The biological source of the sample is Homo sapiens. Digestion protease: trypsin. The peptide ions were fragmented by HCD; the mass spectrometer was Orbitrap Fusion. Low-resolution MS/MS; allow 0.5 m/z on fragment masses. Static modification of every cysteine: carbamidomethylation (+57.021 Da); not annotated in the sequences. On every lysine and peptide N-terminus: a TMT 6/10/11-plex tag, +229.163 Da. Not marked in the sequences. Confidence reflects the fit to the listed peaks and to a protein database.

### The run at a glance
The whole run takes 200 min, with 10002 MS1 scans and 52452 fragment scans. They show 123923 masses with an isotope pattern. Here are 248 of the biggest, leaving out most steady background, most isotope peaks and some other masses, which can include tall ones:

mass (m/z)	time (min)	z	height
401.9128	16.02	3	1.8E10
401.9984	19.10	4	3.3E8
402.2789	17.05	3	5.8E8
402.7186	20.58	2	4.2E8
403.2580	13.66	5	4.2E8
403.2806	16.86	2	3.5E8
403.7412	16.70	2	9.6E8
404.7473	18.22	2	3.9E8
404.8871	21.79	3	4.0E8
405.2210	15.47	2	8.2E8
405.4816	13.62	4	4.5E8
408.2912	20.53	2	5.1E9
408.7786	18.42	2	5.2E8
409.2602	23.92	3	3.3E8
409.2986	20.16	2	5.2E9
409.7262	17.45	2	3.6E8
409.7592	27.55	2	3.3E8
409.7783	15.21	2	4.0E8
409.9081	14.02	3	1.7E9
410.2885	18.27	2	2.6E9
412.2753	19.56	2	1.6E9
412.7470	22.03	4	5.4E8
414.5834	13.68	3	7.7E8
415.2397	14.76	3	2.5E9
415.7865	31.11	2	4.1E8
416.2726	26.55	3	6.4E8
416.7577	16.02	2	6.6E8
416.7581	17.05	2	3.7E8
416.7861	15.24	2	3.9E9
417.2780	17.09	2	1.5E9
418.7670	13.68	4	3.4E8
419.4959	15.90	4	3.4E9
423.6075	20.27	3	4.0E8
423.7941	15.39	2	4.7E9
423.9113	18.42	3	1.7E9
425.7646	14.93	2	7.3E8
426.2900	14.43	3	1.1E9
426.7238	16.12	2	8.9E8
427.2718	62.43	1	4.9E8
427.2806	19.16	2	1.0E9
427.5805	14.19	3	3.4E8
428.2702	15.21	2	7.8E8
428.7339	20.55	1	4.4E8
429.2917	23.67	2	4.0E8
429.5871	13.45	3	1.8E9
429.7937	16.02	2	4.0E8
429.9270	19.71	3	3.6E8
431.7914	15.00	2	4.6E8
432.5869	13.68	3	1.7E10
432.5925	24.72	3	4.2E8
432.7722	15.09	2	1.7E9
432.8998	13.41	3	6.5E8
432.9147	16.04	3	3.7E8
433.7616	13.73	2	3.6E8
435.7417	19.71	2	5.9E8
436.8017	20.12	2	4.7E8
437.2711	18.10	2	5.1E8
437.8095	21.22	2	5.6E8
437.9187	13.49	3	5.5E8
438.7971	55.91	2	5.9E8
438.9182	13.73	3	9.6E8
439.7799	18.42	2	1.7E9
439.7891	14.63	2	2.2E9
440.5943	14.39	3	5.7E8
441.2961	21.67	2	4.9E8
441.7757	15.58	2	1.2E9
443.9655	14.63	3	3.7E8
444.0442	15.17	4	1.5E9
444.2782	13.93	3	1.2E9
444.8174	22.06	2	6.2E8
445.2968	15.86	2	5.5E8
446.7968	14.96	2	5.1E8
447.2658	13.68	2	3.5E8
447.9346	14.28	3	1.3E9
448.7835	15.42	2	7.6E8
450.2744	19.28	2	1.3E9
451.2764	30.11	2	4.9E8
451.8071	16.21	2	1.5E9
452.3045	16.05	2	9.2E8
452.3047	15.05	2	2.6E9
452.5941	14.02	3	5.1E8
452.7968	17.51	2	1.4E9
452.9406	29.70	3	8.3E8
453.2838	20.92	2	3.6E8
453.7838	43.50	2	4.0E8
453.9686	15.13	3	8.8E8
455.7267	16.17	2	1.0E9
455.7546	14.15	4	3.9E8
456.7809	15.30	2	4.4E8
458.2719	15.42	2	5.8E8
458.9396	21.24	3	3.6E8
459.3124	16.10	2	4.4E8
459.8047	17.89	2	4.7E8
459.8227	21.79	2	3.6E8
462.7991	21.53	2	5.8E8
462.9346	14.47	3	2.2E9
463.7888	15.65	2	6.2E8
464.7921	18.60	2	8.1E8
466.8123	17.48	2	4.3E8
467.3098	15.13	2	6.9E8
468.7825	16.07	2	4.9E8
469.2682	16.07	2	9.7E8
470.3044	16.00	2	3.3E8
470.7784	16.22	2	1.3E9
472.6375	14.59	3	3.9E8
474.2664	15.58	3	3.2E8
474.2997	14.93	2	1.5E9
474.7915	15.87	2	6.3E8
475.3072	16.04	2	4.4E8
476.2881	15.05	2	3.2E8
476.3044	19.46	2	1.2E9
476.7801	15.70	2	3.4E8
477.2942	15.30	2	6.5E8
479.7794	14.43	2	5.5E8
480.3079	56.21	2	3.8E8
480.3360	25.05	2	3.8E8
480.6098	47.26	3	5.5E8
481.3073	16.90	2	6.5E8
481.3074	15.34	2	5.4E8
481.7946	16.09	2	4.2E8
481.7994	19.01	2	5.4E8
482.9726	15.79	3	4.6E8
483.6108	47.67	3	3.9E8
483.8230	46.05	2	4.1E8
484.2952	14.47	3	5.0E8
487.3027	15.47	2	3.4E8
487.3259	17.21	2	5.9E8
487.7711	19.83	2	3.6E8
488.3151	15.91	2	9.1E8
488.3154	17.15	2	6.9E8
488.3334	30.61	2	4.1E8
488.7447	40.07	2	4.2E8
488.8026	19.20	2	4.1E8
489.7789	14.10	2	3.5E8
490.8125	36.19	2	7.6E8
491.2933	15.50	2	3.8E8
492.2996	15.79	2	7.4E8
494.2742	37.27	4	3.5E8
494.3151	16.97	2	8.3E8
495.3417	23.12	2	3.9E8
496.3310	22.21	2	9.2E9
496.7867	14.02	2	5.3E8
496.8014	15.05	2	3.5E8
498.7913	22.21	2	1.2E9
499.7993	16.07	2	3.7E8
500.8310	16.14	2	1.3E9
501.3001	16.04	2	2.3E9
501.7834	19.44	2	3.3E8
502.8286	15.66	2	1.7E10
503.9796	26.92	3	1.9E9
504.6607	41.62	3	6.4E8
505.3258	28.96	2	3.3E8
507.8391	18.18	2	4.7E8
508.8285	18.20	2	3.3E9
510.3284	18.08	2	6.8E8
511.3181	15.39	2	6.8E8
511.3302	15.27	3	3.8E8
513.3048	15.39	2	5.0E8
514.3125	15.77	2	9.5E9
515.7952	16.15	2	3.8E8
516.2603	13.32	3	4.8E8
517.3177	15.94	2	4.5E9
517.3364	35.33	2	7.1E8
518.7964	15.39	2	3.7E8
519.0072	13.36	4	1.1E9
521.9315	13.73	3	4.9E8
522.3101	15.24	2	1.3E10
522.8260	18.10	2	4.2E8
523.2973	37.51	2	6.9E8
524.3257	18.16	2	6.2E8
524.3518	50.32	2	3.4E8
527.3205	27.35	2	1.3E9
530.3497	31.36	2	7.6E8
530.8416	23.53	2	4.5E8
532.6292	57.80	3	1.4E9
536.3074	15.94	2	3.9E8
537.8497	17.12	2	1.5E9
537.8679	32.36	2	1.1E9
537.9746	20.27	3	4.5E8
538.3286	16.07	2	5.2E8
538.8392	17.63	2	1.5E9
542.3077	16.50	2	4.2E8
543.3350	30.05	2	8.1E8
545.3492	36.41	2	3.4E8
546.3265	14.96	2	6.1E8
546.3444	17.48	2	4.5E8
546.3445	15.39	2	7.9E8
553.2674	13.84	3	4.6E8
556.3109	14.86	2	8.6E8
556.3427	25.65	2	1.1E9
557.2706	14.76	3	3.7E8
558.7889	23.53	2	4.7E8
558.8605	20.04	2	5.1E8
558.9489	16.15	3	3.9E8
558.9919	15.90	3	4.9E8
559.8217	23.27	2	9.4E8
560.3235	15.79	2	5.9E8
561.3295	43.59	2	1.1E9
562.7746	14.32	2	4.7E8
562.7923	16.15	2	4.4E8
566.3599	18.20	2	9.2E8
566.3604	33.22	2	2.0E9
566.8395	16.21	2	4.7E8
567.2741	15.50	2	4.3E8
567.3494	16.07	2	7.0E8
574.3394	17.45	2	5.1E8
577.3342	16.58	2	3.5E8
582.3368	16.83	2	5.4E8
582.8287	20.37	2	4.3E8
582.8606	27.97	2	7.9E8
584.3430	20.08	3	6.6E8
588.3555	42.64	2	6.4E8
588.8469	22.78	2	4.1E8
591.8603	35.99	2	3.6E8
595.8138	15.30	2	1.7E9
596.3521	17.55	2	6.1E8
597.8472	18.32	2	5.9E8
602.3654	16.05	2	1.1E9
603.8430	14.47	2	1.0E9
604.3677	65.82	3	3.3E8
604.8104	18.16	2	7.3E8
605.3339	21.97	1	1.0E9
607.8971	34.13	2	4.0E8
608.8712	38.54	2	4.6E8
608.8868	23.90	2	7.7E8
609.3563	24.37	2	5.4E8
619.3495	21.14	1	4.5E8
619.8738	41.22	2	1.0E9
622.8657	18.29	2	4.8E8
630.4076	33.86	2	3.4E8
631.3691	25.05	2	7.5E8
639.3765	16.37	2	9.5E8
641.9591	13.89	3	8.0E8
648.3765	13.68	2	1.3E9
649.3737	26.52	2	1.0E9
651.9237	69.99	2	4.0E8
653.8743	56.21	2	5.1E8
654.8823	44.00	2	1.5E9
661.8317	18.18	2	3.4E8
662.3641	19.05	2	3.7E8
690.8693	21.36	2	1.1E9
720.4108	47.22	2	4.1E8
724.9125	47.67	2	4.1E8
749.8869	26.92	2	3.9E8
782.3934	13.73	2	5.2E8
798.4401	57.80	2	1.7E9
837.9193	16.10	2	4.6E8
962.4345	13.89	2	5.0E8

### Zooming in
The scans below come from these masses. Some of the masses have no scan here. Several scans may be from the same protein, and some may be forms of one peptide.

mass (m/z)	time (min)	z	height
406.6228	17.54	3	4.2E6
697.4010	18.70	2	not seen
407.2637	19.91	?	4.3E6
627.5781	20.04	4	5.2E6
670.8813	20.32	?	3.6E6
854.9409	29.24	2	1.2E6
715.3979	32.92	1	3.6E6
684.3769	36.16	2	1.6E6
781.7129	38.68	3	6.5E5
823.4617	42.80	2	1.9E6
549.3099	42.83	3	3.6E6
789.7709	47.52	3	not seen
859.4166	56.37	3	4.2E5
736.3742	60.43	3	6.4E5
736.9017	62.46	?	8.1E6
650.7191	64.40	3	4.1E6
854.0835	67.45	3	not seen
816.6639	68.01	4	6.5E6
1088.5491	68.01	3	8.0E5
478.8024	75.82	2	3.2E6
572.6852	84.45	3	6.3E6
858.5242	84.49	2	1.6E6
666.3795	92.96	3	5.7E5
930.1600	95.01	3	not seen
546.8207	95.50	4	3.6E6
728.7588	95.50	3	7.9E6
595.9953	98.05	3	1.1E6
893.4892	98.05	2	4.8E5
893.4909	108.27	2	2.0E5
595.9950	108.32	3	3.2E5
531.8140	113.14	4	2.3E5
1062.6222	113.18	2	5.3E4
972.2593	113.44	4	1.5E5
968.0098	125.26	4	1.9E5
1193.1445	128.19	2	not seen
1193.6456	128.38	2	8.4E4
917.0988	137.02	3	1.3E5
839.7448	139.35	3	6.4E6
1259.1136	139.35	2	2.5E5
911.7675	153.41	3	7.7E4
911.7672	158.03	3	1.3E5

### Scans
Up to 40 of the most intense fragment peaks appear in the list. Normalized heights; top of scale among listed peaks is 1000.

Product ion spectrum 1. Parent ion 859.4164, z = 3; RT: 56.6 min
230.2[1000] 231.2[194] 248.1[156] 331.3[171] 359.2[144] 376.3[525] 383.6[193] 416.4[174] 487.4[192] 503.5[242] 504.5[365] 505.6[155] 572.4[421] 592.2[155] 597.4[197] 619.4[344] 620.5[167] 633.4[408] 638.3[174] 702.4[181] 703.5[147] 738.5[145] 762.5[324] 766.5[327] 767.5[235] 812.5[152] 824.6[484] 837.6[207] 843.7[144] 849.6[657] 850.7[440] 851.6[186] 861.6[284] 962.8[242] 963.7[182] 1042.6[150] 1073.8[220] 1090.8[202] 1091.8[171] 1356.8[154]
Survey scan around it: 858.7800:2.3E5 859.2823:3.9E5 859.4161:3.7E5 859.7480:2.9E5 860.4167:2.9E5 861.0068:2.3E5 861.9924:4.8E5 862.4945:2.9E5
Assigned peaks: {"376.3": "y1 +K", "504.5": "y2 +Q", "633.4": "y3 +E", "762.5": "y4 +E", "849.6": "y5 +S", "962.8": "y6 +L", "1090.8": "y7 +Q", "359.2": "b1 +E", "619.4": "b3 +M(+15.99)L", "766.5": "b4 +M(+15.99)", "487.4": "y2-NH3", "1073.8": "y7-NH3", "331.3": "a1", "738.5": "a4", "505.6": "y2+i", "620.5": "b3+i", "850.7": "y5+i", "963.7": "y6+i", "1091.8": "y7+i"}
Potential peptides:
* EM(+15.99)LM(+15.99)CDTSGSIQLSEEQK (prob. 0.99)

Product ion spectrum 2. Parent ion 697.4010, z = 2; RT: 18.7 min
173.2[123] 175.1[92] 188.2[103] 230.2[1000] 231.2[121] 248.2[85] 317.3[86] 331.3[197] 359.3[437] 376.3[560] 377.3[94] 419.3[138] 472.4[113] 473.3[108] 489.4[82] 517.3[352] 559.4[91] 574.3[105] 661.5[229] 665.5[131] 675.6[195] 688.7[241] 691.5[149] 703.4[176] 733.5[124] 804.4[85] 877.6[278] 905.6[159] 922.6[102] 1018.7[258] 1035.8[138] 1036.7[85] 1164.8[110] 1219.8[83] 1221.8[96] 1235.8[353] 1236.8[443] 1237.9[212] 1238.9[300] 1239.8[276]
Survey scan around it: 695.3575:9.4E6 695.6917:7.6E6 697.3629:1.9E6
Assigned peaks: {"376.3": "y1 +K", "661.5": "y4 +PTS", "922.6": "y7 +SSS", "1035.8": "y8 +I", "359.3": "b1 +E", "472.4": "b2 +I", "559.4": "b3 +S", "733.5": "b5 +SS", "1018.7": "b8 +PTS", "905.6": "y7-NH3", "331.3": "a1 or y4²⁺", "688.7": "p-H2O²⁺", "377.3": "y1+i", "1036.7": "y8+i"}
Potential peptides:
* EISSSPTSK (prob. 0.98)

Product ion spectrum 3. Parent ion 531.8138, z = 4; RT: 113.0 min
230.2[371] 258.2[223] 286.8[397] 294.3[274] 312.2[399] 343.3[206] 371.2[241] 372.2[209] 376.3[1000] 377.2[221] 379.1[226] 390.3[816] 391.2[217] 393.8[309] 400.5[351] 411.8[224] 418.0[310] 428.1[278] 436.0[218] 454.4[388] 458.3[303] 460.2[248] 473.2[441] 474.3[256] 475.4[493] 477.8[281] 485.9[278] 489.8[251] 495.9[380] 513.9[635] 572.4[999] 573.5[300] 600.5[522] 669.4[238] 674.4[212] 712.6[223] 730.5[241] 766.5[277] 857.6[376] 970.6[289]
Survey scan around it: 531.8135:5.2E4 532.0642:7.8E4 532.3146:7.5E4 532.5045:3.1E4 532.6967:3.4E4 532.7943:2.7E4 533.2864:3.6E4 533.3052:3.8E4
Assigned peaks: {"376.3": "y1 +K", "475.4": "y2 +V", "572.4": "y3 +P", "286.8": "y3²⁺", "730.5": "y5 +GT", "390.3": "b1 +C", "600.5": "b3 +PL", "857.6": "b5 +PC", "970.6": "b6 +I", "485.9": "b6²⁺", "377.2": "y1+i", "391.2": "b1+i", "573.5": "y3+i"}
Potential peptides:
* CPLPCIPTLIGTPVK (prob. 0.99)

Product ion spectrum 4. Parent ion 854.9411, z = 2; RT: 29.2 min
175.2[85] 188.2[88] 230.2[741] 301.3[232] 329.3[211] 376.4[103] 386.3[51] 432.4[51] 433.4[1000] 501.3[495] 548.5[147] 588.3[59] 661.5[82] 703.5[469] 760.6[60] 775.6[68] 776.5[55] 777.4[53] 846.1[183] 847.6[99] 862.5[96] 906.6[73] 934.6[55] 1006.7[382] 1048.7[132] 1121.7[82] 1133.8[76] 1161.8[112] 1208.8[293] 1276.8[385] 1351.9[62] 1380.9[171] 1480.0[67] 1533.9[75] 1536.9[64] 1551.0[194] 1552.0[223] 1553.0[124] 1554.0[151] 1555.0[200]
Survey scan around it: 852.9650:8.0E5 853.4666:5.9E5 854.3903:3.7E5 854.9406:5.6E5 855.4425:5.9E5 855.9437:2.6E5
Assigned peaks: {"376.4": "y1 +K", "433.4": "y2 +G", "548.5": "y3 +D", "661.5": "y4 +L", "775.6": "y5 +N", "862.5": "y6 +S", "1006.7": "y8 +GS", "1121.7": "y9 +D", "1208.8": "y10 +S", "1380.9": "y12 +GD", "329.3": "b1 +V", "386.3": "b2 +G", "501.3": "b3 +D", "588.3": "b4 +S", "703.5": "b5 +D", "760.6": "b6 +G", "847.6": "b7 +S", "934.6": "b8 +S", "1048.7": "b9 +N", "1161.8": "b10 +L", "1276.8": "b11 +D", "301.3": "a1", "906.6": "a8", "1133.8": "a10", "846.1": "p-H2O²⁺"}
Potential peptides:
* VGDSDGSSNLDGK (prob. 0.99)

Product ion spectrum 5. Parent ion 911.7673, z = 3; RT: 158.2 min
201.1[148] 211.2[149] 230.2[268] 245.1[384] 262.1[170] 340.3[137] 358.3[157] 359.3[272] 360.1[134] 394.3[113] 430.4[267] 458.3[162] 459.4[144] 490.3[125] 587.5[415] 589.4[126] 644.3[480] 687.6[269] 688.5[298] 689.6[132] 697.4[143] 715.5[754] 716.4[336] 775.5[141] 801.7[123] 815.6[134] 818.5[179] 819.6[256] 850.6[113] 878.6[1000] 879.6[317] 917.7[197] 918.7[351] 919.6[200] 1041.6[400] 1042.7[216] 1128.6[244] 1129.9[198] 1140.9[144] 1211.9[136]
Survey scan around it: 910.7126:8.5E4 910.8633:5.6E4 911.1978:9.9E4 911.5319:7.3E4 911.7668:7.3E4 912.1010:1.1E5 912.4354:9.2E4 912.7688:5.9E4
Assigned peaks: {"245.1": "y2 +LI", "644.3": "y6", "775.5": "y7 +M", "458.3": "b2 +DI", "587.5": "b3 +E", "715.5": "b4 +Q", "358.3": "b4²⁺", "878.6": "b5 +Y", "1041.6": "b6 +Y", "1128.6": "b7 +S", "697.4": "b4-H2O", "430.4": "a2", "850.6": "a5", "716.4": "b4+i", "879.6": "b5+i", "1042.7": "b6+i"}
Potential peptides:
* DIEQYYSTQIDEM(+15.99)PMNVADLI (prob. 0.70)
* DIEQYYSTQIDEMPM(+15.99)NVADLI (prob. 0.25)
The fragments leave the site open.

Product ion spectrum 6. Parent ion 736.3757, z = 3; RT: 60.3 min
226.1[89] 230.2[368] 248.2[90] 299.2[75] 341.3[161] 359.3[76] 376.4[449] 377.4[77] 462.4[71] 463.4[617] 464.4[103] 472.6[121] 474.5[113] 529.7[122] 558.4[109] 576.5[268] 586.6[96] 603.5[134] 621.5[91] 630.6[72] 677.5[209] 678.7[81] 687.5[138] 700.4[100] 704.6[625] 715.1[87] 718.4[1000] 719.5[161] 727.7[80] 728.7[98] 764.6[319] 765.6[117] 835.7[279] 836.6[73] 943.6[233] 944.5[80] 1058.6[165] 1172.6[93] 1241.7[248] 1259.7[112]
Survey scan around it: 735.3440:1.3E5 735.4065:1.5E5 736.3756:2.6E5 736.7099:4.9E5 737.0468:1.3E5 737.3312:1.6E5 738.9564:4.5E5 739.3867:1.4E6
Assigned peaks: {"376.4": "y1 +K", "463.4": "y2 +S", "576.5": "y3 +L", "677.5": "y4 +T", "764.6": "y5 +S", "835.7": "y6 +A", "359.3": "b1 +E", "474.5": "b2 +D", "603.5": "b3 +E", "718.4": "b4 +D", "943.6": "b6 +PQ", "1058.6": "b7 +D", "1172.6": "b9 +GG", "1259.7": "b10 +S", "630.6": "b10²⁺", "700.4": "b4-H2O", "1241.7": "b10-H2O", "621.5": "b10-H2O²⁺", "558.4": "b8²⁺ or y3-H2O", "377.4": "y1+i", "464.4": "y2+i", "678.7": "y4+i", "719.5": "b4+i", "765.6": "y5+i", "836.6": "y6+i", "944.5": "b6+i"}
Potential peptides:
* EDEDPQDGGSLASTLSK (prob. 0.99)

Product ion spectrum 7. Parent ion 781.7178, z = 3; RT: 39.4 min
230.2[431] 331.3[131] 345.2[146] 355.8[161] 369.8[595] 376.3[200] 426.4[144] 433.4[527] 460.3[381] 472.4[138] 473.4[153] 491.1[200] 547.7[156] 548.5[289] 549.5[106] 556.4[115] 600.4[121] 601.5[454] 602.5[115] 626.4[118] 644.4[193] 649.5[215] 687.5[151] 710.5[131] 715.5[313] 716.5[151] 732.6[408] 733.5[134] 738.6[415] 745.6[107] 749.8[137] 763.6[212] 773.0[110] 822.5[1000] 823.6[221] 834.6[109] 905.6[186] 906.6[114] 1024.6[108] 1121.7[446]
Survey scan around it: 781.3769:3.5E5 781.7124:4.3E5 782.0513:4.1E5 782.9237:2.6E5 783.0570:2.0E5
Assigned peaks: {"822.5": "y7", "1024.6": "y9 +SD", "1121.7": "y10 +P", "472.4": "b2 +LE", "601.5": "b3 +E", "738.6": "b4 +H", "369.8": "b4²⁺", "426.4": "b5²⁺ +L", "491.1": "b6²⁺ +E", "710.5": "a4", "602.5": "b3+i", "823.6": "y7+i"}
Potential peptides:
* LEEHLENQPSDPTNTYAR (prob. 0.99)

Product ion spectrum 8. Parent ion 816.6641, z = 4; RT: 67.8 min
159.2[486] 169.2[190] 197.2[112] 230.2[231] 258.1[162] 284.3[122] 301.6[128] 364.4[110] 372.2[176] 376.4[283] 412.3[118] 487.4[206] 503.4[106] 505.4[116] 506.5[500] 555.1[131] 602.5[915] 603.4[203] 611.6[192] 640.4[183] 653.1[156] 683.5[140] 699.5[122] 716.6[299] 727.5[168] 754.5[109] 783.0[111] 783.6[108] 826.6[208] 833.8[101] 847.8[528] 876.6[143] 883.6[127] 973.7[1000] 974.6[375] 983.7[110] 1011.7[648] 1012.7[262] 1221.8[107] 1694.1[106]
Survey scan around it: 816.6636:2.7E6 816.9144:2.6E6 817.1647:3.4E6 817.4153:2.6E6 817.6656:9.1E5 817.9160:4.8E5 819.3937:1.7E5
Assigned peaks: {"376.4": "y1 +K", "505.4": "y2 +E", "602.5": "y3 +P", "716.6": "y4 +N", "876.6": "y5 +C", "973.7": "y6 +P", "503.4": "b2 +CL", "640.4": "b3 +H", "727.5": "b4 +S", "364.4": "b4²⁺", "826.6": "b5 +V", "883.6": "b6 +G", "1011.7": "b7 +Q", "506.5": "b7²⁺", "555.1": "b8²⁺ +P", "1221.8": "b9 +L", "611.6": "b9²⁺", "754.5": "b12²⁺ +TGQ", "783.0": "b13²⁺ +G", "1694.1": "b14 +E", "847.8": "b14²⁺", "653.1": "b10-H2O²⁺", "983.7": "a7", "487.4": "y2-H2O or y6²⁺", "699.5": "y4-NH3 or a4", "159.2": "Imm-W", "603.4": "y3+i", "974.6": "y6+i", "1012.7": "b7+i"}
Potential peptides:
* CLHSVGQPLTGQGEPVSQWPCNPEK (prob. 0.99)

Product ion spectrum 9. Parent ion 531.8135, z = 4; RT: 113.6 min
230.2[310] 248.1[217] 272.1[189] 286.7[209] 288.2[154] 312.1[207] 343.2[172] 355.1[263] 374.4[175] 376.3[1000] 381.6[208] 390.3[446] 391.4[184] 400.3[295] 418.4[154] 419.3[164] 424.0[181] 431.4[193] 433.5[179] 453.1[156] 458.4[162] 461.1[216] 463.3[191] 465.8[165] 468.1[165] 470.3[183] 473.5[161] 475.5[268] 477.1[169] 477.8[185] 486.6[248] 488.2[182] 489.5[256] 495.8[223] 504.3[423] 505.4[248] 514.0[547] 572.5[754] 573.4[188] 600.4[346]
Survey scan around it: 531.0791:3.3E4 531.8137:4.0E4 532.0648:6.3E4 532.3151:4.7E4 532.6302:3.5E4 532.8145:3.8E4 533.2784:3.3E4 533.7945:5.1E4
Same precursor as scan 3. Shared peaks include that scan's b1, b3, y1, y2 and y3.
Assigned peaks: {"376.3": "y1 +K", "475.5": "y2 +V", "572.5": "y3 +P", "390.3": "b1 +C", "600.4": "b3 +PL", "458.4": "y2-NH3", "573.4": "y3+i"}
Potential peptides:
* CPLPCIPTLIGTPVK (prob. 0.90)

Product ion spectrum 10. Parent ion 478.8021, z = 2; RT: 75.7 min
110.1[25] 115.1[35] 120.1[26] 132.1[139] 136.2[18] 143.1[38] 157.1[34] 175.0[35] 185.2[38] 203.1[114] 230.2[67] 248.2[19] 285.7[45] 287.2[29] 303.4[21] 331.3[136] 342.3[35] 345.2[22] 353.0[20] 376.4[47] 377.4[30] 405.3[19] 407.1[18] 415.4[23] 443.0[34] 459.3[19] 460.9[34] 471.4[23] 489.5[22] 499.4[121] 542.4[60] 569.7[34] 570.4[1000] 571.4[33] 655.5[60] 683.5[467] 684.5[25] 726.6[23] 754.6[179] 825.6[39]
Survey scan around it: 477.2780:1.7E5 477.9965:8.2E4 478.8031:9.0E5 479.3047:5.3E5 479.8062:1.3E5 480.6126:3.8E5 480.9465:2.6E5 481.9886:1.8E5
Assigned peaks: {"132.1": "y1 +L", "203.1": "y2 +A", "331.3": "b1 +T", "499.4": "b3 +PA", "570.4": "b4 +A", "683.5": "b5 +L", "754.6": "b6 +A", "825.6": "b7 +A", "185.2": "y2-H2O", "303.4": "a1", "471.4": "a3", "542.4": "a4", "655.5": "a5", "726.6": "a6", "571.4": "b4+i", "684.5": "b5+i"}
Potential peptides:
* TPAALAAL (prob. 0.99)

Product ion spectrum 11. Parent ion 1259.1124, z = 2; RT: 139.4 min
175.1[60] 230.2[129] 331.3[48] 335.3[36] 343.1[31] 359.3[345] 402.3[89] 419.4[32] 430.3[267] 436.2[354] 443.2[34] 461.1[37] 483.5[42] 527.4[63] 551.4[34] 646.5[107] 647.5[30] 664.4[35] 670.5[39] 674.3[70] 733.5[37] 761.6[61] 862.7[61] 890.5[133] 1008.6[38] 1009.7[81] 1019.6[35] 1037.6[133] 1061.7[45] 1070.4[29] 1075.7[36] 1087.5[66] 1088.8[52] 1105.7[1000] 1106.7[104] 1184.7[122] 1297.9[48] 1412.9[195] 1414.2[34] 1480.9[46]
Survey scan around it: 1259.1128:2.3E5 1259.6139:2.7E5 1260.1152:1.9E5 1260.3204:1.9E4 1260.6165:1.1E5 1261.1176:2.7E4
Assigned peaks: {"175.1": "y1 +R", "335.3": "y2 +C", "436.2": "y3 +T", "551.4": "y4 +D", "664.4": "y5 +L", "1008.6": "y9", "1105.7": "y10 +P", "1480.9": "y13 +FLD", "359.3": "b1 +E", "430.3": "b2 +A", "527.4": "b3 +P", "674.3": "b4 +F", "761.6": "b5 +S", "890.5": "b6 +E", "1037.6": "b7 +F", "1184.7": "b8 +F", "1297.9": "b9 +L", "1412.9": "b10 +D", "419.4": "y3-NH3", "1087.5": "y10-H2O", "1019.6": "b7-H2O", "331.3": "a1", "402.3": "a2", "646.5": "a4", "733.5": "a5", "862.7": "a6", "1009.7": "a7", "1106.7": "y10+i"}
Potential peptides:
* EAPFSEFFLDPGTSVLDTCR (prob. 0.99)

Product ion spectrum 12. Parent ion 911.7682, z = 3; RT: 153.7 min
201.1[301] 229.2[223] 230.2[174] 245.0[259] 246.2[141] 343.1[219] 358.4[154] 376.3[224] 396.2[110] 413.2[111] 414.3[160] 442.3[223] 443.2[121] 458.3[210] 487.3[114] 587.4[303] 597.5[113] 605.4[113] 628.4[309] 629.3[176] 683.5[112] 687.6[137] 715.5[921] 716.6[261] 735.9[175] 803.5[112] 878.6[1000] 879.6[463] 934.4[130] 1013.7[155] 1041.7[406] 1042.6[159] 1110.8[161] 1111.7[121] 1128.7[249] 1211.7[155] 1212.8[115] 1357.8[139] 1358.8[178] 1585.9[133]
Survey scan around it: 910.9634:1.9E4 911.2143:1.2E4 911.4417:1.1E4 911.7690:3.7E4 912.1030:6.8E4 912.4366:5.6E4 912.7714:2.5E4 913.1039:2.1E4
Assigned peaks: {"458.3": "b2 +DI", "587.4": "b3 +E", "715.5": "b4 +Q", "358.4": "b4²⁺", "878.6": "b5 +Y", "1041.7": "b6 +Y", "1128.7": "b7 +S", "1357.8": "b9 +TQ", "735.9": "b10²⁺ +I", "1585.9": "b11 +D", "413.2": "y4-H2O", "1110.8": "b7-H2O", "1211.7": "b8-H2O", "687.6": "a4", "1013.7": "a6", "716.6": "b4+i", "879.6": "b5+i", "1042.6": "b6+i", "1111.7": "b7-H2O+i", "1212.8": "b8-H2O+i"}
Potential peptides:
* DIEQYYSTQIDEM(+15.99)PMNVADLI (prob. 0.55)
* DIEQYYSTQIDEMPM(+15.99)NVADLI (prob. 0.35)
The fragments leave the site open.

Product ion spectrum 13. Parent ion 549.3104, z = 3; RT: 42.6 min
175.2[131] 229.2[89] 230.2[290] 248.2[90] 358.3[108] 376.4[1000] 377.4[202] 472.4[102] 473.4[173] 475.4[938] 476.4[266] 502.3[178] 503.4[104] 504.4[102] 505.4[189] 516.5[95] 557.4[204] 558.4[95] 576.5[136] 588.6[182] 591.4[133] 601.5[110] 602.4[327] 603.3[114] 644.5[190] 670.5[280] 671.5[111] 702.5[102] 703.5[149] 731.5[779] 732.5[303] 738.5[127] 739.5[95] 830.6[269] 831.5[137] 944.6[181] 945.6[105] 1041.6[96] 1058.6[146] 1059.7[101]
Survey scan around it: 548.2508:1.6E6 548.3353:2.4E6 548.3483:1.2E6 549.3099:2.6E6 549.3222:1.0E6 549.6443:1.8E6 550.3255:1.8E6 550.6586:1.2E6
Assigned peaks: {"376.4": "y1 +K", "475.4": "y2 +V", "588.6": "y3 +L", "702.5": "y4 +N", "473.4": "b2 +NE", "602.4": "b3 +E", "731.5": "b4 +E", "830.6": "b5 +V", "944.6": "b6 +N", "1058.6": "b7 +N", "1041.6": "b7-NH3", "703.5": "a4", "377.4": "y1+i", "476.4": "y2+i", "603.3": "b3+i", "732.5": "b4+i", "831.5": "b5+i", "945.6": "b6+i", "1059.7": "b7+i"}
Potential peptides:
* NEEEVNNLVK (prob. 0.99)

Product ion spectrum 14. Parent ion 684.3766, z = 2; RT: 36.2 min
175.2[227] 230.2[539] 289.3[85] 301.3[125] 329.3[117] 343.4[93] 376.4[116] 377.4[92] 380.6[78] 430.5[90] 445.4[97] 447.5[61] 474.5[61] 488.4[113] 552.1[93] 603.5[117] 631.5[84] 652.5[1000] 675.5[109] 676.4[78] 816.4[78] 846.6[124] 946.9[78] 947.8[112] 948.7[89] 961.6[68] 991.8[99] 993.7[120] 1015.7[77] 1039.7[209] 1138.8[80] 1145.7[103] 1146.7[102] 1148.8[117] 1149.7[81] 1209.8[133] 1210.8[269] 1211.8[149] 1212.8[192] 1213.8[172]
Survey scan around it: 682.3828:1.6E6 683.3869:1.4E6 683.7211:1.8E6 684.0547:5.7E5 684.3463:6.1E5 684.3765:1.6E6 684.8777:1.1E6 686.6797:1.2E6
Assigned peaks: {"175.2": "y1 +R", "1039.7": "y9", "329.3": "b1 +V", "631.5": "b4 +SSQ", "846.6": "b6 +TN", "993.7": "b7 +F", "301.3": "a1", "603.5": "a4", "675.5": "p-H2O²⁺"}
Potential peptides:
* VSSQTNFLSR (prob. 0.90)

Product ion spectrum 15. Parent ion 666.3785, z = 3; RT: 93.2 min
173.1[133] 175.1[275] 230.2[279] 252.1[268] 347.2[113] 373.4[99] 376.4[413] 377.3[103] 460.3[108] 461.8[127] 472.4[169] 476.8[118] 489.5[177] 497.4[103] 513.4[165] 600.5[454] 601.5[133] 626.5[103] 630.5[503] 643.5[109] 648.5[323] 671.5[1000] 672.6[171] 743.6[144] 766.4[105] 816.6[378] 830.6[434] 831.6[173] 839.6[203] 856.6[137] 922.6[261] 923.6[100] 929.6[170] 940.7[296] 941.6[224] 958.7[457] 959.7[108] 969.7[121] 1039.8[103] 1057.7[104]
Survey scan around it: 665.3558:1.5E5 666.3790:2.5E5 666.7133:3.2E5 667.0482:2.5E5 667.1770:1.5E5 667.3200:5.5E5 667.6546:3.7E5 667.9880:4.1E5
Assigned peaks: {"175.1": "y1 +R", "347.2": "y3 +GD", "460.3": "y4 +L", "630.5": "y6 +GL", "743.6": "y7 +L", "830.6": "y8 +S", "958.7": "y9 +Q", "1057.7": "y10 +V", "472.4": "b2 +EL", "600.5": "b3 +Q", "671.5": "b4 +A", "839.6": "b6 +PA", "940.7": "b7 +T", "1039.8": "b8 +V", "922.6": "b7-H2O", "643.5": "a4", "601.5": "b3+i", "672.6": "b4+i", "831.6": "y8+i", "941.6": "b7+i", "959.7": "y9+i"}
Potential peptides:
* ELQAPATVQSLGLLGDR (prob. 0.99)

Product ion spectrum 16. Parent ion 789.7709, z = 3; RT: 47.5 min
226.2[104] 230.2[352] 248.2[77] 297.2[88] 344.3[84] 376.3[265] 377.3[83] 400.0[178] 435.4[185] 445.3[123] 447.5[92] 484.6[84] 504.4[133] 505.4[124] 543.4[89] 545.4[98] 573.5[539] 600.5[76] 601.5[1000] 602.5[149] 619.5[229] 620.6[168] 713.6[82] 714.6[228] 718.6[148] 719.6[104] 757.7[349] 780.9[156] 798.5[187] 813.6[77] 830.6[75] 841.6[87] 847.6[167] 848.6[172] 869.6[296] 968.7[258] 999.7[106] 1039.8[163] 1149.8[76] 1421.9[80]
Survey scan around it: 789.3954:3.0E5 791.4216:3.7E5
Assigned peaks: {"376.3": "y1 +K", "447.5": "y2 +A", "504.4": "y3 +G", "601.5": "y4 +P", "714.6": "y5 +L", "813.6": "y6 +V", "999.7": "y8 +GE", "445.3": "b3 +GSA", "573.5": "b4 +Q", "798.5": "b6 +PQ", "400.0": "b6²⁺", "869.6": "b7 +A", "435.4": "b7²⁺", "968.7": "b8 +V", "1039.8": "b9 +A", "713.6": "b13²⁺", "545.4": "a4", "841.6": "a7", "377.3": "y1+i", "602.5": "y4+i"}
Potential peptides:
* GSAQPQAVANSQGEVLPGAK (prob. 0.99)

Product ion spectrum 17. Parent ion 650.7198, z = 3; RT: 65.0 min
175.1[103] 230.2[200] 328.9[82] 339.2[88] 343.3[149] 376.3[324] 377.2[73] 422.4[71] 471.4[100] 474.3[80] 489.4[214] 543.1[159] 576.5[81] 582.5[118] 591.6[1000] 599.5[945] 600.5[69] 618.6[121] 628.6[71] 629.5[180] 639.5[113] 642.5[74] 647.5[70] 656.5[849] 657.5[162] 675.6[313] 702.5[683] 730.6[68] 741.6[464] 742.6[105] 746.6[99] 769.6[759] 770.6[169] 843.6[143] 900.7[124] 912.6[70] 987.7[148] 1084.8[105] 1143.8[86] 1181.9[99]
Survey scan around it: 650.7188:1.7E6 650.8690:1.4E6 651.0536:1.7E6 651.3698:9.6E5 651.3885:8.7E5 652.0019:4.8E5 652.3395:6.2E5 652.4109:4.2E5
Assigned peaks: {"376.3": "y1 +K", "489.4": "y2 +L", "618.6": "y3 +E", "675.6": "y4 +G", "746.6": "y5 +A", "843.6": "y6 +P", "422.4": "y6²⁺", "900.7": "y7 +G", "987.7": "y8 +S", "1084.8": "y9 +P", "543.1": "y9²⁺", "1181.9": "y10 +P", "591.6": "y10²⁺", "343.3": "b1 +L", "471.4": "b2 +Q", "599.5": "b3 +Q", "656.5": "b4 +G", "328.9": "b4²⁺", "769.6": "b5 +I", "629.5": "b11-H2O²⁺", "628.6": "a4", "741.6": "a5", "582.5": "y10-H2O²⁺ or b3-NH3", "377.2": "y1+i", "770.6": "b5+i"}
Potential peptides:
* LQQGIPPSGPAGELK (prob. 0.99)

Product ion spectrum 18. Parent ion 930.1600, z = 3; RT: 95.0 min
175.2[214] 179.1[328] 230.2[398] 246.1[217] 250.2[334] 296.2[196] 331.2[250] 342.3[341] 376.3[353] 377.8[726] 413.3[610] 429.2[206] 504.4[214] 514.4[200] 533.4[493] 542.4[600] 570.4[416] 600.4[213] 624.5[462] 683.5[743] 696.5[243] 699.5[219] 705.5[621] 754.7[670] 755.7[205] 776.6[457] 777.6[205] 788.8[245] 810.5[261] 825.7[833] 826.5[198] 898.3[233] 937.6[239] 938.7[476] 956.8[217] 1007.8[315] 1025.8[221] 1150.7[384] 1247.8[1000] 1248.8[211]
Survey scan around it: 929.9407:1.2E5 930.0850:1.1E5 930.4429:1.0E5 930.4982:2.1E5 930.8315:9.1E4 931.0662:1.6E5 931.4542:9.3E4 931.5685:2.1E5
Relative to scan 10, the neutral mass is about 1831.87 Da heavier. Shared peaks include scan 10's b4, b5, b6 and b7.
Assigned peaks: {"175.2": "y1 +R", "533.4": "y5", "696.5": "y6 +Y", "810.5": "y7 +N", "1150.7": "y11", "1247.8": "y12 +P", "624.5": "y12²⁺", "570.4": "b4", "683.5": "b5 +L", "754.7": "b6 +A", "825.7": "b7 +A", "938.7": "b8 +L", "1025.8": "b9 +S", "331.2": "b1 or y3-H2O", "755.7": "b6+i", "826.5": "b7+i", "1248.8": "y12+i"}
Potential peptides:
* TPAALAALSLTGSGTPPTAANYPSSSR (prob. 0.99)

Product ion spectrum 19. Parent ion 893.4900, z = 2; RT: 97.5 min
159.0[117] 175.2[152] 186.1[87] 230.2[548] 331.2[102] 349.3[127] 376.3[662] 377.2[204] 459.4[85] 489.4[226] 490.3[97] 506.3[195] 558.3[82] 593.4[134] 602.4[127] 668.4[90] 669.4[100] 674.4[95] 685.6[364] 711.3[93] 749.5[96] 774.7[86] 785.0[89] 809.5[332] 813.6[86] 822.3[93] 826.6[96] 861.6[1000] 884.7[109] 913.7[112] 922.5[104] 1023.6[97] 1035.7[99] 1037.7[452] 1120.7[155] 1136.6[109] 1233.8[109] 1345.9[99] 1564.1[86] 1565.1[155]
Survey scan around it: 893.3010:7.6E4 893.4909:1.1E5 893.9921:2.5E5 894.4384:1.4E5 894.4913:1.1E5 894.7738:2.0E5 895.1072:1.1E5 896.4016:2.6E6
Assigned peaks: {"376.3": "y1 +K", "489.4": "y2 +I", "602.4": "y3 +L", "749.5": "y4 +M(+15.99)", "377.2": "b1 +F", "506.3": "b2 +E", "593.4": "b3 +S", "809.5": "b5 +TD", "922.5": "b6 +L", "1037.7": "b7 +D", "349.3": "a1", "884.7": "p-H2O²⁺", "490.3": "y2+i"}
Potential peptides:
* FESTDLDM(+15.99)LIK (prob. 0.99)

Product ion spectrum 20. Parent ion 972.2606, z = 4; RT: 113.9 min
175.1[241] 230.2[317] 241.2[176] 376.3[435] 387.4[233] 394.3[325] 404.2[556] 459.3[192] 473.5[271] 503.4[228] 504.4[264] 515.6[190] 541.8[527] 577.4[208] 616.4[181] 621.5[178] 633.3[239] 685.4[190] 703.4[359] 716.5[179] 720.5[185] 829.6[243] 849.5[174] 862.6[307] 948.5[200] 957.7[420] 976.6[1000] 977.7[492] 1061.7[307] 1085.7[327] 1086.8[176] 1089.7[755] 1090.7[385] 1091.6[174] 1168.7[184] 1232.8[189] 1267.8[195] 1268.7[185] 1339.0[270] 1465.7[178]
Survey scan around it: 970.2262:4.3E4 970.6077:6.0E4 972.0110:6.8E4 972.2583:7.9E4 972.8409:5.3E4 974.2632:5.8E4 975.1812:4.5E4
Assigned peaks: {"175.1": "y1 +R", "404.2": "y3 +TQ", "503.4": "y4 +V", "616.4": "y5 +L", "829.6": "y7 +NV", "957.7": "y9 +GA", "1085.7": "y10 +Q", "1232.8": "y11 +M(+15.99)", "633.3": "b5", "862.6": "b8 +TAG", "976.6": "b9 +N", "1089.7": "b10 +I", "387.4": "y3-NH3", "716.5": "b6-H2O", "1168.7": "b11-H2O", "1061.7": "a10", "977.7": "b9+i", "1086.8": "y10+i", "1090.7": "b10+i"}
Potential peptides:
* FGAGATAGNIPPPPPGCPPNAAQLAVM(+15.99)QGANVLVTQR picked at isotope +1 (prob. 0.85)
* none of these (prob. 0.15)

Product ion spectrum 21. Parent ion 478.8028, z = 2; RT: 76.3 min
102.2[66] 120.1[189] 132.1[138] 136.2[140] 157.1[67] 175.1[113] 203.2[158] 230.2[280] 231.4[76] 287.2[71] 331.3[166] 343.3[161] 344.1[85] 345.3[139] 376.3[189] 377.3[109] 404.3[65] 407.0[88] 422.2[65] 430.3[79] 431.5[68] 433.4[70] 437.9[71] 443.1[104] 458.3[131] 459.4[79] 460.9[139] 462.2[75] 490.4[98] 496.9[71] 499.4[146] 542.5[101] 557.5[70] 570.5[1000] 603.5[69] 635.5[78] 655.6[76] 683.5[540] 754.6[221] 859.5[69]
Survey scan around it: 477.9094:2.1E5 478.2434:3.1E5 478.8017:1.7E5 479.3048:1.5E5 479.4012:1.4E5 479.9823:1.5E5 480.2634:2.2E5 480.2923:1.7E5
The same precursor as scan 10. Recurring here: that scan's b1, b3, b4, b5, b6, y1 and y2.
Assigned peaks: {"132.1": "y1 +L", "203.2": "y2 +A", "458.3": "y5 +ALA", "331.3": "b1 +T", "499.4": "b3 +PA", "570.5": "b4 +A", "683.5": "b5 +L", "754.6": "b6 +A"}
Potential peptides:
* TPAALAAL (prob. 0.99)

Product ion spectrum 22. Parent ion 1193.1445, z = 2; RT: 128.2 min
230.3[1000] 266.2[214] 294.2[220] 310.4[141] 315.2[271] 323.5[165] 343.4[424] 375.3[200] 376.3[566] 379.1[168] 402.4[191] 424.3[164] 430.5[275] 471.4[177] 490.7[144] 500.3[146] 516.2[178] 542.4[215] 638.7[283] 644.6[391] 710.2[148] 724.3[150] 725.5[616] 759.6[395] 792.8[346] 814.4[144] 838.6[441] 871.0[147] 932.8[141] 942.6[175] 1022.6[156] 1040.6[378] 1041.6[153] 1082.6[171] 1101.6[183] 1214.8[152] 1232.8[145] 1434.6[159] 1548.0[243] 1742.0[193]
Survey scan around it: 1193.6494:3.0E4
Assigned peaks: {"376.3": "y1 +K", "638.7": "y3 +FD", "725.5": "y4 +S", "838.6": "y5 +I", "1040.6": "y7 +SD", "814.4": "y13²⁺", "1742.0": "y14 +D", "343.4": "b1 +L", "430.5": "b2 +S", "644.6": "b4 +TI", "759.6": "b5 +D", "1232.8": "b10", "1548.0": "b13 +LSD", "1101.6": "b9-H2O", "1214.8": "b10-H2O", "315.2": "a1", "402.4": "a2", "1041.6": "y7+i"}
Potential peptides:
* LSTIDESGSILSDISFDK (prob. 0.99)

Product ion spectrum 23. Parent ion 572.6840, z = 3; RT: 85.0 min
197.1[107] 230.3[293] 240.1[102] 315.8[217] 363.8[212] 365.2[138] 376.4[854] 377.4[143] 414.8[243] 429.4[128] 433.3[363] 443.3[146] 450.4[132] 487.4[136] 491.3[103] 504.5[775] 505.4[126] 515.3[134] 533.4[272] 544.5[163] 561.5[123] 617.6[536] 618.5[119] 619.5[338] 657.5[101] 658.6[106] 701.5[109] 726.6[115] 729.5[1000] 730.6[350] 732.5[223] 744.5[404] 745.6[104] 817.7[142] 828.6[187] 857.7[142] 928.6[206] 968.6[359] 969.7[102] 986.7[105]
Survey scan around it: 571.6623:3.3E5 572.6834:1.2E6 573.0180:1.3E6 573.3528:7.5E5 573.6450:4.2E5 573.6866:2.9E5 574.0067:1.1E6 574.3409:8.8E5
Assigned peaks: {"376.4": "y1 +K", "504.5": "y2 +Q", "617.6": "y3 +L", "730.6": "y4 +L", "817.7": "y5 +S", "533.4": "b3 +DTS", "729.5": "b5 +PV", "828.6": "b6 +V", "414.8": "b6²⁺", "450.4": "b7²⁺ +A", "986.7": "b8 +S", "487.4": "y2-NH3", "515.3": "b3-H2O", "968.6": "b8-H2O", "701.5": "a5", "377.4": "y1+i", "618.5": "y3+i", "969.7": "b8-H2O+i"}
Potential peptides:
* DTSPVVASLLQK (prob. 0.99)

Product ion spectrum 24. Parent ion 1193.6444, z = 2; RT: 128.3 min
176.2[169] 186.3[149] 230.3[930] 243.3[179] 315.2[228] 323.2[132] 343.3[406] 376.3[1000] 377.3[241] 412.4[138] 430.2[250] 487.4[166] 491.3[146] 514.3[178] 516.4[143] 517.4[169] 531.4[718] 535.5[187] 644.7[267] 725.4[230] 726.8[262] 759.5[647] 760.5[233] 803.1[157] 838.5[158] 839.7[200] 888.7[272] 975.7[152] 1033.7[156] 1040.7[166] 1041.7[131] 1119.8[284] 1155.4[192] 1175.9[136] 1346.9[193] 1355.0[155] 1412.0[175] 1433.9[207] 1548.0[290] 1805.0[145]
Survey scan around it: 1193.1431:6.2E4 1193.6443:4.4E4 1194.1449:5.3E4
Assigned peaks: {"376.3": "y1 +K", "491.3": "y2 +D", "725.4": "y4 +SF", "838.5": "y5 +I", "1040.7": "y7 +SD", "343.3": "b1 +L", "430.2": "b2 +S", "531.4": "b3 +T", "644.7": "b4 +I", "759.5": "b5 +D", "888.7": "b6 +E", "975.7": "b7 +S", "1119.8": "b9 +GS", "1548.0": "b13", "412.4": "b2-H2O", "315.2": "a1", "377.3": "y1+i", "760.5": "b5+i", "1041.7": "y7+i"}
Potential peptides:
* LSTIDESGSILSDISFDK picked at isotope +1 (prob. 0.99)

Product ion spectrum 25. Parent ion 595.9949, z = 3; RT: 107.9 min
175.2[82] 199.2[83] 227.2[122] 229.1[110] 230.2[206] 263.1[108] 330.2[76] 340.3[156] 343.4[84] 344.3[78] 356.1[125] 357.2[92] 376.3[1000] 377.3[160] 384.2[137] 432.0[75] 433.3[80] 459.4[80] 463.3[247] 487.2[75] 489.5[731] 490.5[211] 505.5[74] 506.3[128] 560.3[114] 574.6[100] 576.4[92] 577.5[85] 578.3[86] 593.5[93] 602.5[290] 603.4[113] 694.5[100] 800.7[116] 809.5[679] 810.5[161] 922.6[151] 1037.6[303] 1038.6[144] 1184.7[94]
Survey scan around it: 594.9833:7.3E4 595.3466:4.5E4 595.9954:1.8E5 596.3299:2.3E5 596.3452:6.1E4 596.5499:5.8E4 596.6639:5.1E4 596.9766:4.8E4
The same neutral mass as scan 19, in a different charge state, but 10 min later. The peaks in common include scan 19's b2, b3, b5, b6, b7, y1, y2 and y3.
Assigned peaks: {"376.3": "y1 +K", "489.5": "y2 +I", "602.5": "y3 +L", "506.3": "b2 +FE", "593.5": "b3 +S", "694.5": "b4 +T", "809.5": "b5 +D", "922.6": "b6 +L", "1037.6": "b7 +D", "1184.7": "b8 +M(+15.99)", "490.5": "y2+i", "603.4": "y3+i", "810.5": "b5+i", "1038.6": "b7+i"}
Potential peptides:
* FESTDLDM(+15.99)LIK (prob. 0.99)

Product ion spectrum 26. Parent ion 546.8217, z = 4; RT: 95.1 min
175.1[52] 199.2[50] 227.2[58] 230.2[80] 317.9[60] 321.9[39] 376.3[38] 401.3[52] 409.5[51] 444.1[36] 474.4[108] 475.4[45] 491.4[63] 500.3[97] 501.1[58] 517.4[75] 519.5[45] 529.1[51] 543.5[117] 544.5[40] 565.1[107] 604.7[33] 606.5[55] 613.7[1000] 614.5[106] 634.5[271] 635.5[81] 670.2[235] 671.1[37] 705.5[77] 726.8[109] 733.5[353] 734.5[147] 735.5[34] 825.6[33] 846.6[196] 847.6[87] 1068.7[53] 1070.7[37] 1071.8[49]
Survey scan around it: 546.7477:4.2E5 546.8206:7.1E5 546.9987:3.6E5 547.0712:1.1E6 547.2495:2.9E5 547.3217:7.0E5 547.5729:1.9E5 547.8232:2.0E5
Assigned peaks: {"175.1": "y1 +R", "401.3": "y3 +PE", "500.3": "y6²⁺ +IQK", "565.1": "y7²⁺ +E", "613.7": "y8²⁺ +P", "670.2": "y9²⁺ +L", "726.8": "y10²⁺ +I", "474.4": "b2 +PF", "634.5": "b3 +C", "733.5": "b4 +V", "846.6": "b5 +I", "529.1": "b7²⁺ +LP", "606.5": "a3", "475.4": "b2+i", "635.5": "b3+i", "734.5": "b4+i", "847.6": "b5+i"}
Potential peptides:
* PFCVILPEIQKPER (prob. 0.99)

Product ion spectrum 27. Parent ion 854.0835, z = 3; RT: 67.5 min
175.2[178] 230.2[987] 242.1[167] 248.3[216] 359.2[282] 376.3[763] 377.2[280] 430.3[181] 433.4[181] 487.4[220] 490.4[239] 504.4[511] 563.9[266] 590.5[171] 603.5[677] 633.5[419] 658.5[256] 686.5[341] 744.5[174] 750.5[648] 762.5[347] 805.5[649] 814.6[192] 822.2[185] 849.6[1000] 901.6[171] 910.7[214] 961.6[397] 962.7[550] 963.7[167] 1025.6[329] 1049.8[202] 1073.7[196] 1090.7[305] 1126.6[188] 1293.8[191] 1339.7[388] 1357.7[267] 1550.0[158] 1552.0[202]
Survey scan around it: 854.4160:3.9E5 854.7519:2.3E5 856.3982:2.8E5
Against scan 1, this peptide measures about 16.00 Da lighter. Shared peaks include scan 1's b1, y1, y2, y3, y4, y5, y6 and y7. Shifted by that mass: scan 1's b3 to 603.5, b4 to 750.5.
Assigned peaks: {"376.3": "y1 +K", "504.4": "y2 +Q", "633.5": "y3 +E", "762.5": "y4 +E", "849.6": "y5 +S", "962.7": "y6 +L", "1090.7": "y7 +Q", "359.2": "b1 +E", "490.4": "b2 +M", "603.5": "b3 +L", "750.5": "b4 +M(+15.99)", "1025.6": "b6 +CD", "1126.6": "b7 +T", "563.9": "b7²⁺", "1357.7": "b10 +SGS", "487.4": "y2-NH3", "744.5": "y4-H2O", "1073.7": "y7-NH3", "1339.7": "b10-H2O", "377.2": "y1+i", "963.7": "y6+i"}
Potential peptides:
* EMLM(+15.99)CDTSGSIQLSEEQK (prob. 0.98)

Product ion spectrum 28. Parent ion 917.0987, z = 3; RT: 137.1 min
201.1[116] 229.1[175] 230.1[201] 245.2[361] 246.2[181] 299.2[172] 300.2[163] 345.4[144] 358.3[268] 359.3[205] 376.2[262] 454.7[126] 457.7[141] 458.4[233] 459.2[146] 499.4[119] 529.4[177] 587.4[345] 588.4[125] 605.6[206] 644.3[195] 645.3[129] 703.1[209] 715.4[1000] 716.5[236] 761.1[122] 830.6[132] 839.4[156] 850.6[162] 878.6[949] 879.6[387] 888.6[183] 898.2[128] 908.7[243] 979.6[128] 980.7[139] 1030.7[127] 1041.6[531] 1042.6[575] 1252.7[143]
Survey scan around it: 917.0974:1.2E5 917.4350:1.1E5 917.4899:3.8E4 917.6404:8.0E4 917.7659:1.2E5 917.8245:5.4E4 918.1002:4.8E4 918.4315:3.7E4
Assigned peaks: {"245.2": "y2 +LI", "644.3": "y6", "888.6": "y8 +PM(+15.99)", "345.4": "b1 +D", "458.4": "b2 +I", "587.4": "b3 +E", "715.4": "b4 +Q", "358.3": "b4²⁺", "878.6": "b5 +Y", "1041.6": "b6 +Y", "850.6": "a5", "588.4": "b3+i", "716.5": "b4+i", "879.6": "b5+i"}
Potential peptides:
* DIEQYYSTQIDEM(+15.99)PM(+15.99)NVADLI (prob. 0.90)

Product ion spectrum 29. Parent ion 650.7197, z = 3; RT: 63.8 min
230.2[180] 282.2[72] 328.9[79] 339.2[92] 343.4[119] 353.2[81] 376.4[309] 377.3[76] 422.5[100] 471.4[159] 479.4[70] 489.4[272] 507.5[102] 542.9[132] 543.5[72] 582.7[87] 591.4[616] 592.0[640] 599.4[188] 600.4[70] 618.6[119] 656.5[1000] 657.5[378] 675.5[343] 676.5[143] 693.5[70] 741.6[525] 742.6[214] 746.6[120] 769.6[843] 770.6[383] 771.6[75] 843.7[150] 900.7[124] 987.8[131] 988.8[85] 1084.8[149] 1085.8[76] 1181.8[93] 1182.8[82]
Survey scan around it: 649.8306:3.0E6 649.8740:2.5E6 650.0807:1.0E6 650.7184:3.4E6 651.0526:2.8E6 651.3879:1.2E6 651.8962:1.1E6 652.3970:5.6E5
The same precursor as scan 17. The peaks in common include that scan's y6, y6²⁺, y7, y8, y9, y9²⁺, y10 and y10²⁺.
Assigned peaks: {"376.4": "y1 +K", "489.4": "y2 +L", "618.6": "y3 +E", "675.5": "y4 +G", "746.6": "y5 +A", "843.7": "y6 +P", "422.5": "y6²⁺", "900.7": "y7 +G", "987.8": "y8 +S", "1084.8": "y9 +P", "542.9": "y9²⁺", "1181.8": "y10 +P", "591.4": "y10²⁺", "343.4": "b1 +L", "471.4": "b2 +Q", "599.4": "b3 +Q", "656.5": "b4 +G", "328.9": "b4²⁺", "769.6": "b5 +I", "741.6": "a5", "377.3": "y1+i", "657.5": "b4+i", "770.6": "b5+i", "988.8": "y8+i", "1085.8": "y9+i", "1182.8": "y10+i"}
Potential peptides:
* LQQGIPPSGPAGELK (prob. 0.99)

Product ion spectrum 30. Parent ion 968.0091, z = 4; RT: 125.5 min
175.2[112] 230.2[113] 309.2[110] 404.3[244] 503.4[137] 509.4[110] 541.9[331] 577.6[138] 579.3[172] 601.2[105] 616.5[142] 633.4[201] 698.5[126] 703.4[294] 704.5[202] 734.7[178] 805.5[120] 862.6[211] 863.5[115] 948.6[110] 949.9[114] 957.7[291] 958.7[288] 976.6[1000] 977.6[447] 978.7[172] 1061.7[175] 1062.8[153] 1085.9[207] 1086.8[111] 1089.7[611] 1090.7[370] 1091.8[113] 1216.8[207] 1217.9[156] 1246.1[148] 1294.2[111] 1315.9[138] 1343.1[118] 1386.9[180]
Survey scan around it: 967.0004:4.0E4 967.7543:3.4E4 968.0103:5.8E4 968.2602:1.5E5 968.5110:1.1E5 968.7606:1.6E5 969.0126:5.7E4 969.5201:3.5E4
Assigned peaks: {"175.2": "y1 +R", "404.3": "y3 +TQ", "503.4": "y4 +V", "616.5": "y5 +L", "309.2": "y5²⁺", "957.7": "y9", "1085.9": "y10 +Q", "1216.8": "y11 +M", "1315.9": "y12 +V", "1386.9": "y13 +A", "633.4": "b5", "734.7": "b6 +T", "805.5": "b7 +A", "862.6": "b8 +G", "976.6": "b9 +N", "1089.7": "b10 +I", "698.5": "y6-NH3", "948.6": "a9", "1061.7": "a10", "863.5": "b8+i", "977.6": "b9+i", "1086.8": "y10+i", "1090.7": "b10+i", "1217.9": "y11+i"}
Potential peptides:
* FGAGATAGNIPPPPPGCPPNAAQLAVMQGANVLVTQR (prob. 0.90)

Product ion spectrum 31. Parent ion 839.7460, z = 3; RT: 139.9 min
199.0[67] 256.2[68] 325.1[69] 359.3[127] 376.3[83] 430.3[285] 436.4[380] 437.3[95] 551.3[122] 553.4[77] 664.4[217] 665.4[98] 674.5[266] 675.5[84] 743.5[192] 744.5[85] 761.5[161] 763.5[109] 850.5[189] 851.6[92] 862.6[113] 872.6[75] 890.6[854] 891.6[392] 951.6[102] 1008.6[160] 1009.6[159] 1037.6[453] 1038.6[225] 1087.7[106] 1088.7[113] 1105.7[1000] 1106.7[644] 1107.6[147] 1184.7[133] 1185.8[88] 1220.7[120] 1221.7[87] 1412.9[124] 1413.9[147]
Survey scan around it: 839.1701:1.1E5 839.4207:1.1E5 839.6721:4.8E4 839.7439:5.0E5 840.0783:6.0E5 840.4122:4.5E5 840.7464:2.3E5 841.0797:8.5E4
Same neutral mass as scan 11, at another charge. Shared peaks include that scan's b7, b8, b10, y3, y4, y5, y9 and y10.
Assigned peaks: {"436.4": "y3 +TCR", "551.3": "y4 +D", "664.4": "y5 +L", "763.5": "y6 +V", "850.5": "y7 +S", "951.6": "y8 +T", "1008.6": "y9 +G", "1105.7": "y10 +P", "553.4": "y10²⁺", "1220.7": "y11 +D", "359.3": "b1 +E", "430.3": "b2 +A", "674.5": "b4 +PF", "761.5": "b5 +S", "890.6": "b6 +E", "1037.6": "b7 +F", "1184.7": "b8 +F", "1412.9": "b10 +LD", "743.5": "b5-H2O", "872.6": "b6-H2O", "862.6": "a6", "437.3": "y3+i", "665.4": "y5+i", "675.5": "b4+i", "744.5": "b5-H2O+i", "851.6": "y7+i", "891.6": "b6+i", "1038.6": "b7+i", "1106.7": "y10+i", "1185.8": "b8+i", "1221.7": "y11+i"}
Potential peptides:
* EAPFSEFFLDPGTSVLDTCR (prob. 0.99)

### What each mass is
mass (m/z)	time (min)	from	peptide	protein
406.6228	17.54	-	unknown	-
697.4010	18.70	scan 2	EISSSPTSK	SRRM2
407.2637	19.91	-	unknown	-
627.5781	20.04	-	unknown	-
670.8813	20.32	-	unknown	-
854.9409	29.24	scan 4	VGDSDGSSNLDGK	GPATCH8
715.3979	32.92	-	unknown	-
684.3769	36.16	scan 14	VSSQTNFLSR	SGMS2
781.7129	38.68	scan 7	LEEHLENQPSDPTNTYAR	SGMS2
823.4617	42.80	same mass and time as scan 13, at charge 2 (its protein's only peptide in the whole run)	NEEEVNNLVK	PECR (rests on one peptide)
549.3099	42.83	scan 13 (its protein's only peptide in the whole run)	NEEEVNNLVK	PECR (rests on one peptide)
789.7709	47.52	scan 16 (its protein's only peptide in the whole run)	GSAQPQAVANSQGEVLPGAK	ARMCX4 (rests on one peptide)
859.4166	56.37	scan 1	EM(+15.99)LM(+15.99)CDTSGSIQLSEEQK	RACGAP1
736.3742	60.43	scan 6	EDEDPQDGGSLASTLSK	GPATCH8
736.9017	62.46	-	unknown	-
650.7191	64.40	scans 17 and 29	LQQGIPPSGPAGELK	NUCB2
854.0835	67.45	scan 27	EMLM(+15.99)CDTSGSIQLSEEQK	RACGAP1
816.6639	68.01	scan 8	CLHSVGQPLTGQGEPVSQWPCNPEK	PCK2
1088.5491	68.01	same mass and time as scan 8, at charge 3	CLHSVGQPLTGQGEPVSQWPCNPEK	PCK2
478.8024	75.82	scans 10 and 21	TPAALAAL	SRRM2
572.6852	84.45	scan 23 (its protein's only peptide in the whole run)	DTSPVVASLLQK	ARRDC1 (rests on one peptide)
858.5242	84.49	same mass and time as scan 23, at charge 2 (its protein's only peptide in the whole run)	DTSPVVASLLQK	ARRDC1 (rests on one peptide)
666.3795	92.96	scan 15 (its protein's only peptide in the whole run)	ELQAPATVQSLGLLGDR	CDC42BPG (rests on one peptide)
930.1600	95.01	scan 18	TPAALAALSLTGSGTPPTAANYPSSSR	SRRM2
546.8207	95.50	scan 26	PFCVILPEIQKPER	SEC61A1
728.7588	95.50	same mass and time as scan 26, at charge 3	PFCVILPEIQKPER	SEC61A1
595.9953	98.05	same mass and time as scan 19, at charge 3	FESTDLDM(+15.99)LIK	NUCB2
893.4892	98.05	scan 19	FESTDLDM(+15.99)LIK	NUCB2
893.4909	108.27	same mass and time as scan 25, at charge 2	FESTDLDM(+15.99)LIK	NUCB2
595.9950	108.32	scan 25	FESTDLDM(+15.99)LIK	NUCB2
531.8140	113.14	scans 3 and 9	CPLPCIPTLIGTPVK	RACGAP1
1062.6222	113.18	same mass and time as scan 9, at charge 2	CPLPCIPTLIGTPVK	RACGAP1
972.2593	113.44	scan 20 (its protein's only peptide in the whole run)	FGAGATAGNIPPPPPGCPPNAAQLAVM(+15.99)QGANVLVTQR picked at isotope +1	DAZAP2 (rests on one peptide)
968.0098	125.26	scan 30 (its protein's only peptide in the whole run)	FGAGATAGNIPPPPPGCPPNAAQLAVMQGANVLVTQR	DAZAP2 (rests on one peptide)
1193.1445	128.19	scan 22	LSTIDESGSILSDISFDK	RACGAP1
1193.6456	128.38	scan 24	LSTIDESGSILSDISFDK picked at isotope +1	RACGAP1
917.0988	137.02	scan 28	DIEQYYSTQIDEM(+15.99)PM(+15.99)NVADLI	EIF4A3
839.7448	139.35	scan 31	EAPFSEFFLDPGTSVLDTCR	YARS2
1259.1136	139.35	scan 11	EAPFSEFFLDPGTSVLDTCR	YARS2
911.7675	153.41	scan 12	DIEQYYSTQIDEM(+15.99)PMNVADLI (site uncertain)	EIF4A3
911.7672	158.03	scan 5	DIEQYYSTQIDEM(+15.99)PMNVADLI (site uncertain)	EIF4A3

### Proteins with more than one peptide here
- Scans 1, 3, 9, 22, 24 and 27: 3 peptides of Rac GTPase-activating protein 1 (RACGAP1, Q9H0H5). These scans cover residues 105-122, 143-160 and 331-345 of its 632 residues.
- Scans 2, 10, 18 and 21: 3 peptides of Serine/arginine repetitive matrix protein 2 (SRRM2, Q9UQ35). These scans cover residues 452-460 and 2302-2328 of its 2752 residues.
- Scans 4 and 6: 2 peptides of G patch domain-containing protein 8 (GPATCH8, Q9UKJ3). These scans cover residues 346-358 and 360-376 of its 1502 residues.
- Scans 7 and 14: 2 peptides of Phosphatidylcholine:ceramide cholinephosphotransferase 2 (SGMS2, Q8NHU3). These scans cover residues 9-26 and 302-311 of its 365 residues.
- Scans 17, 19, 25 and 29: 2 peptides of Nucleobindin-2 (NUCB2, P80303). These scans cover residues 150-160 and 401-415 of its 420 residues.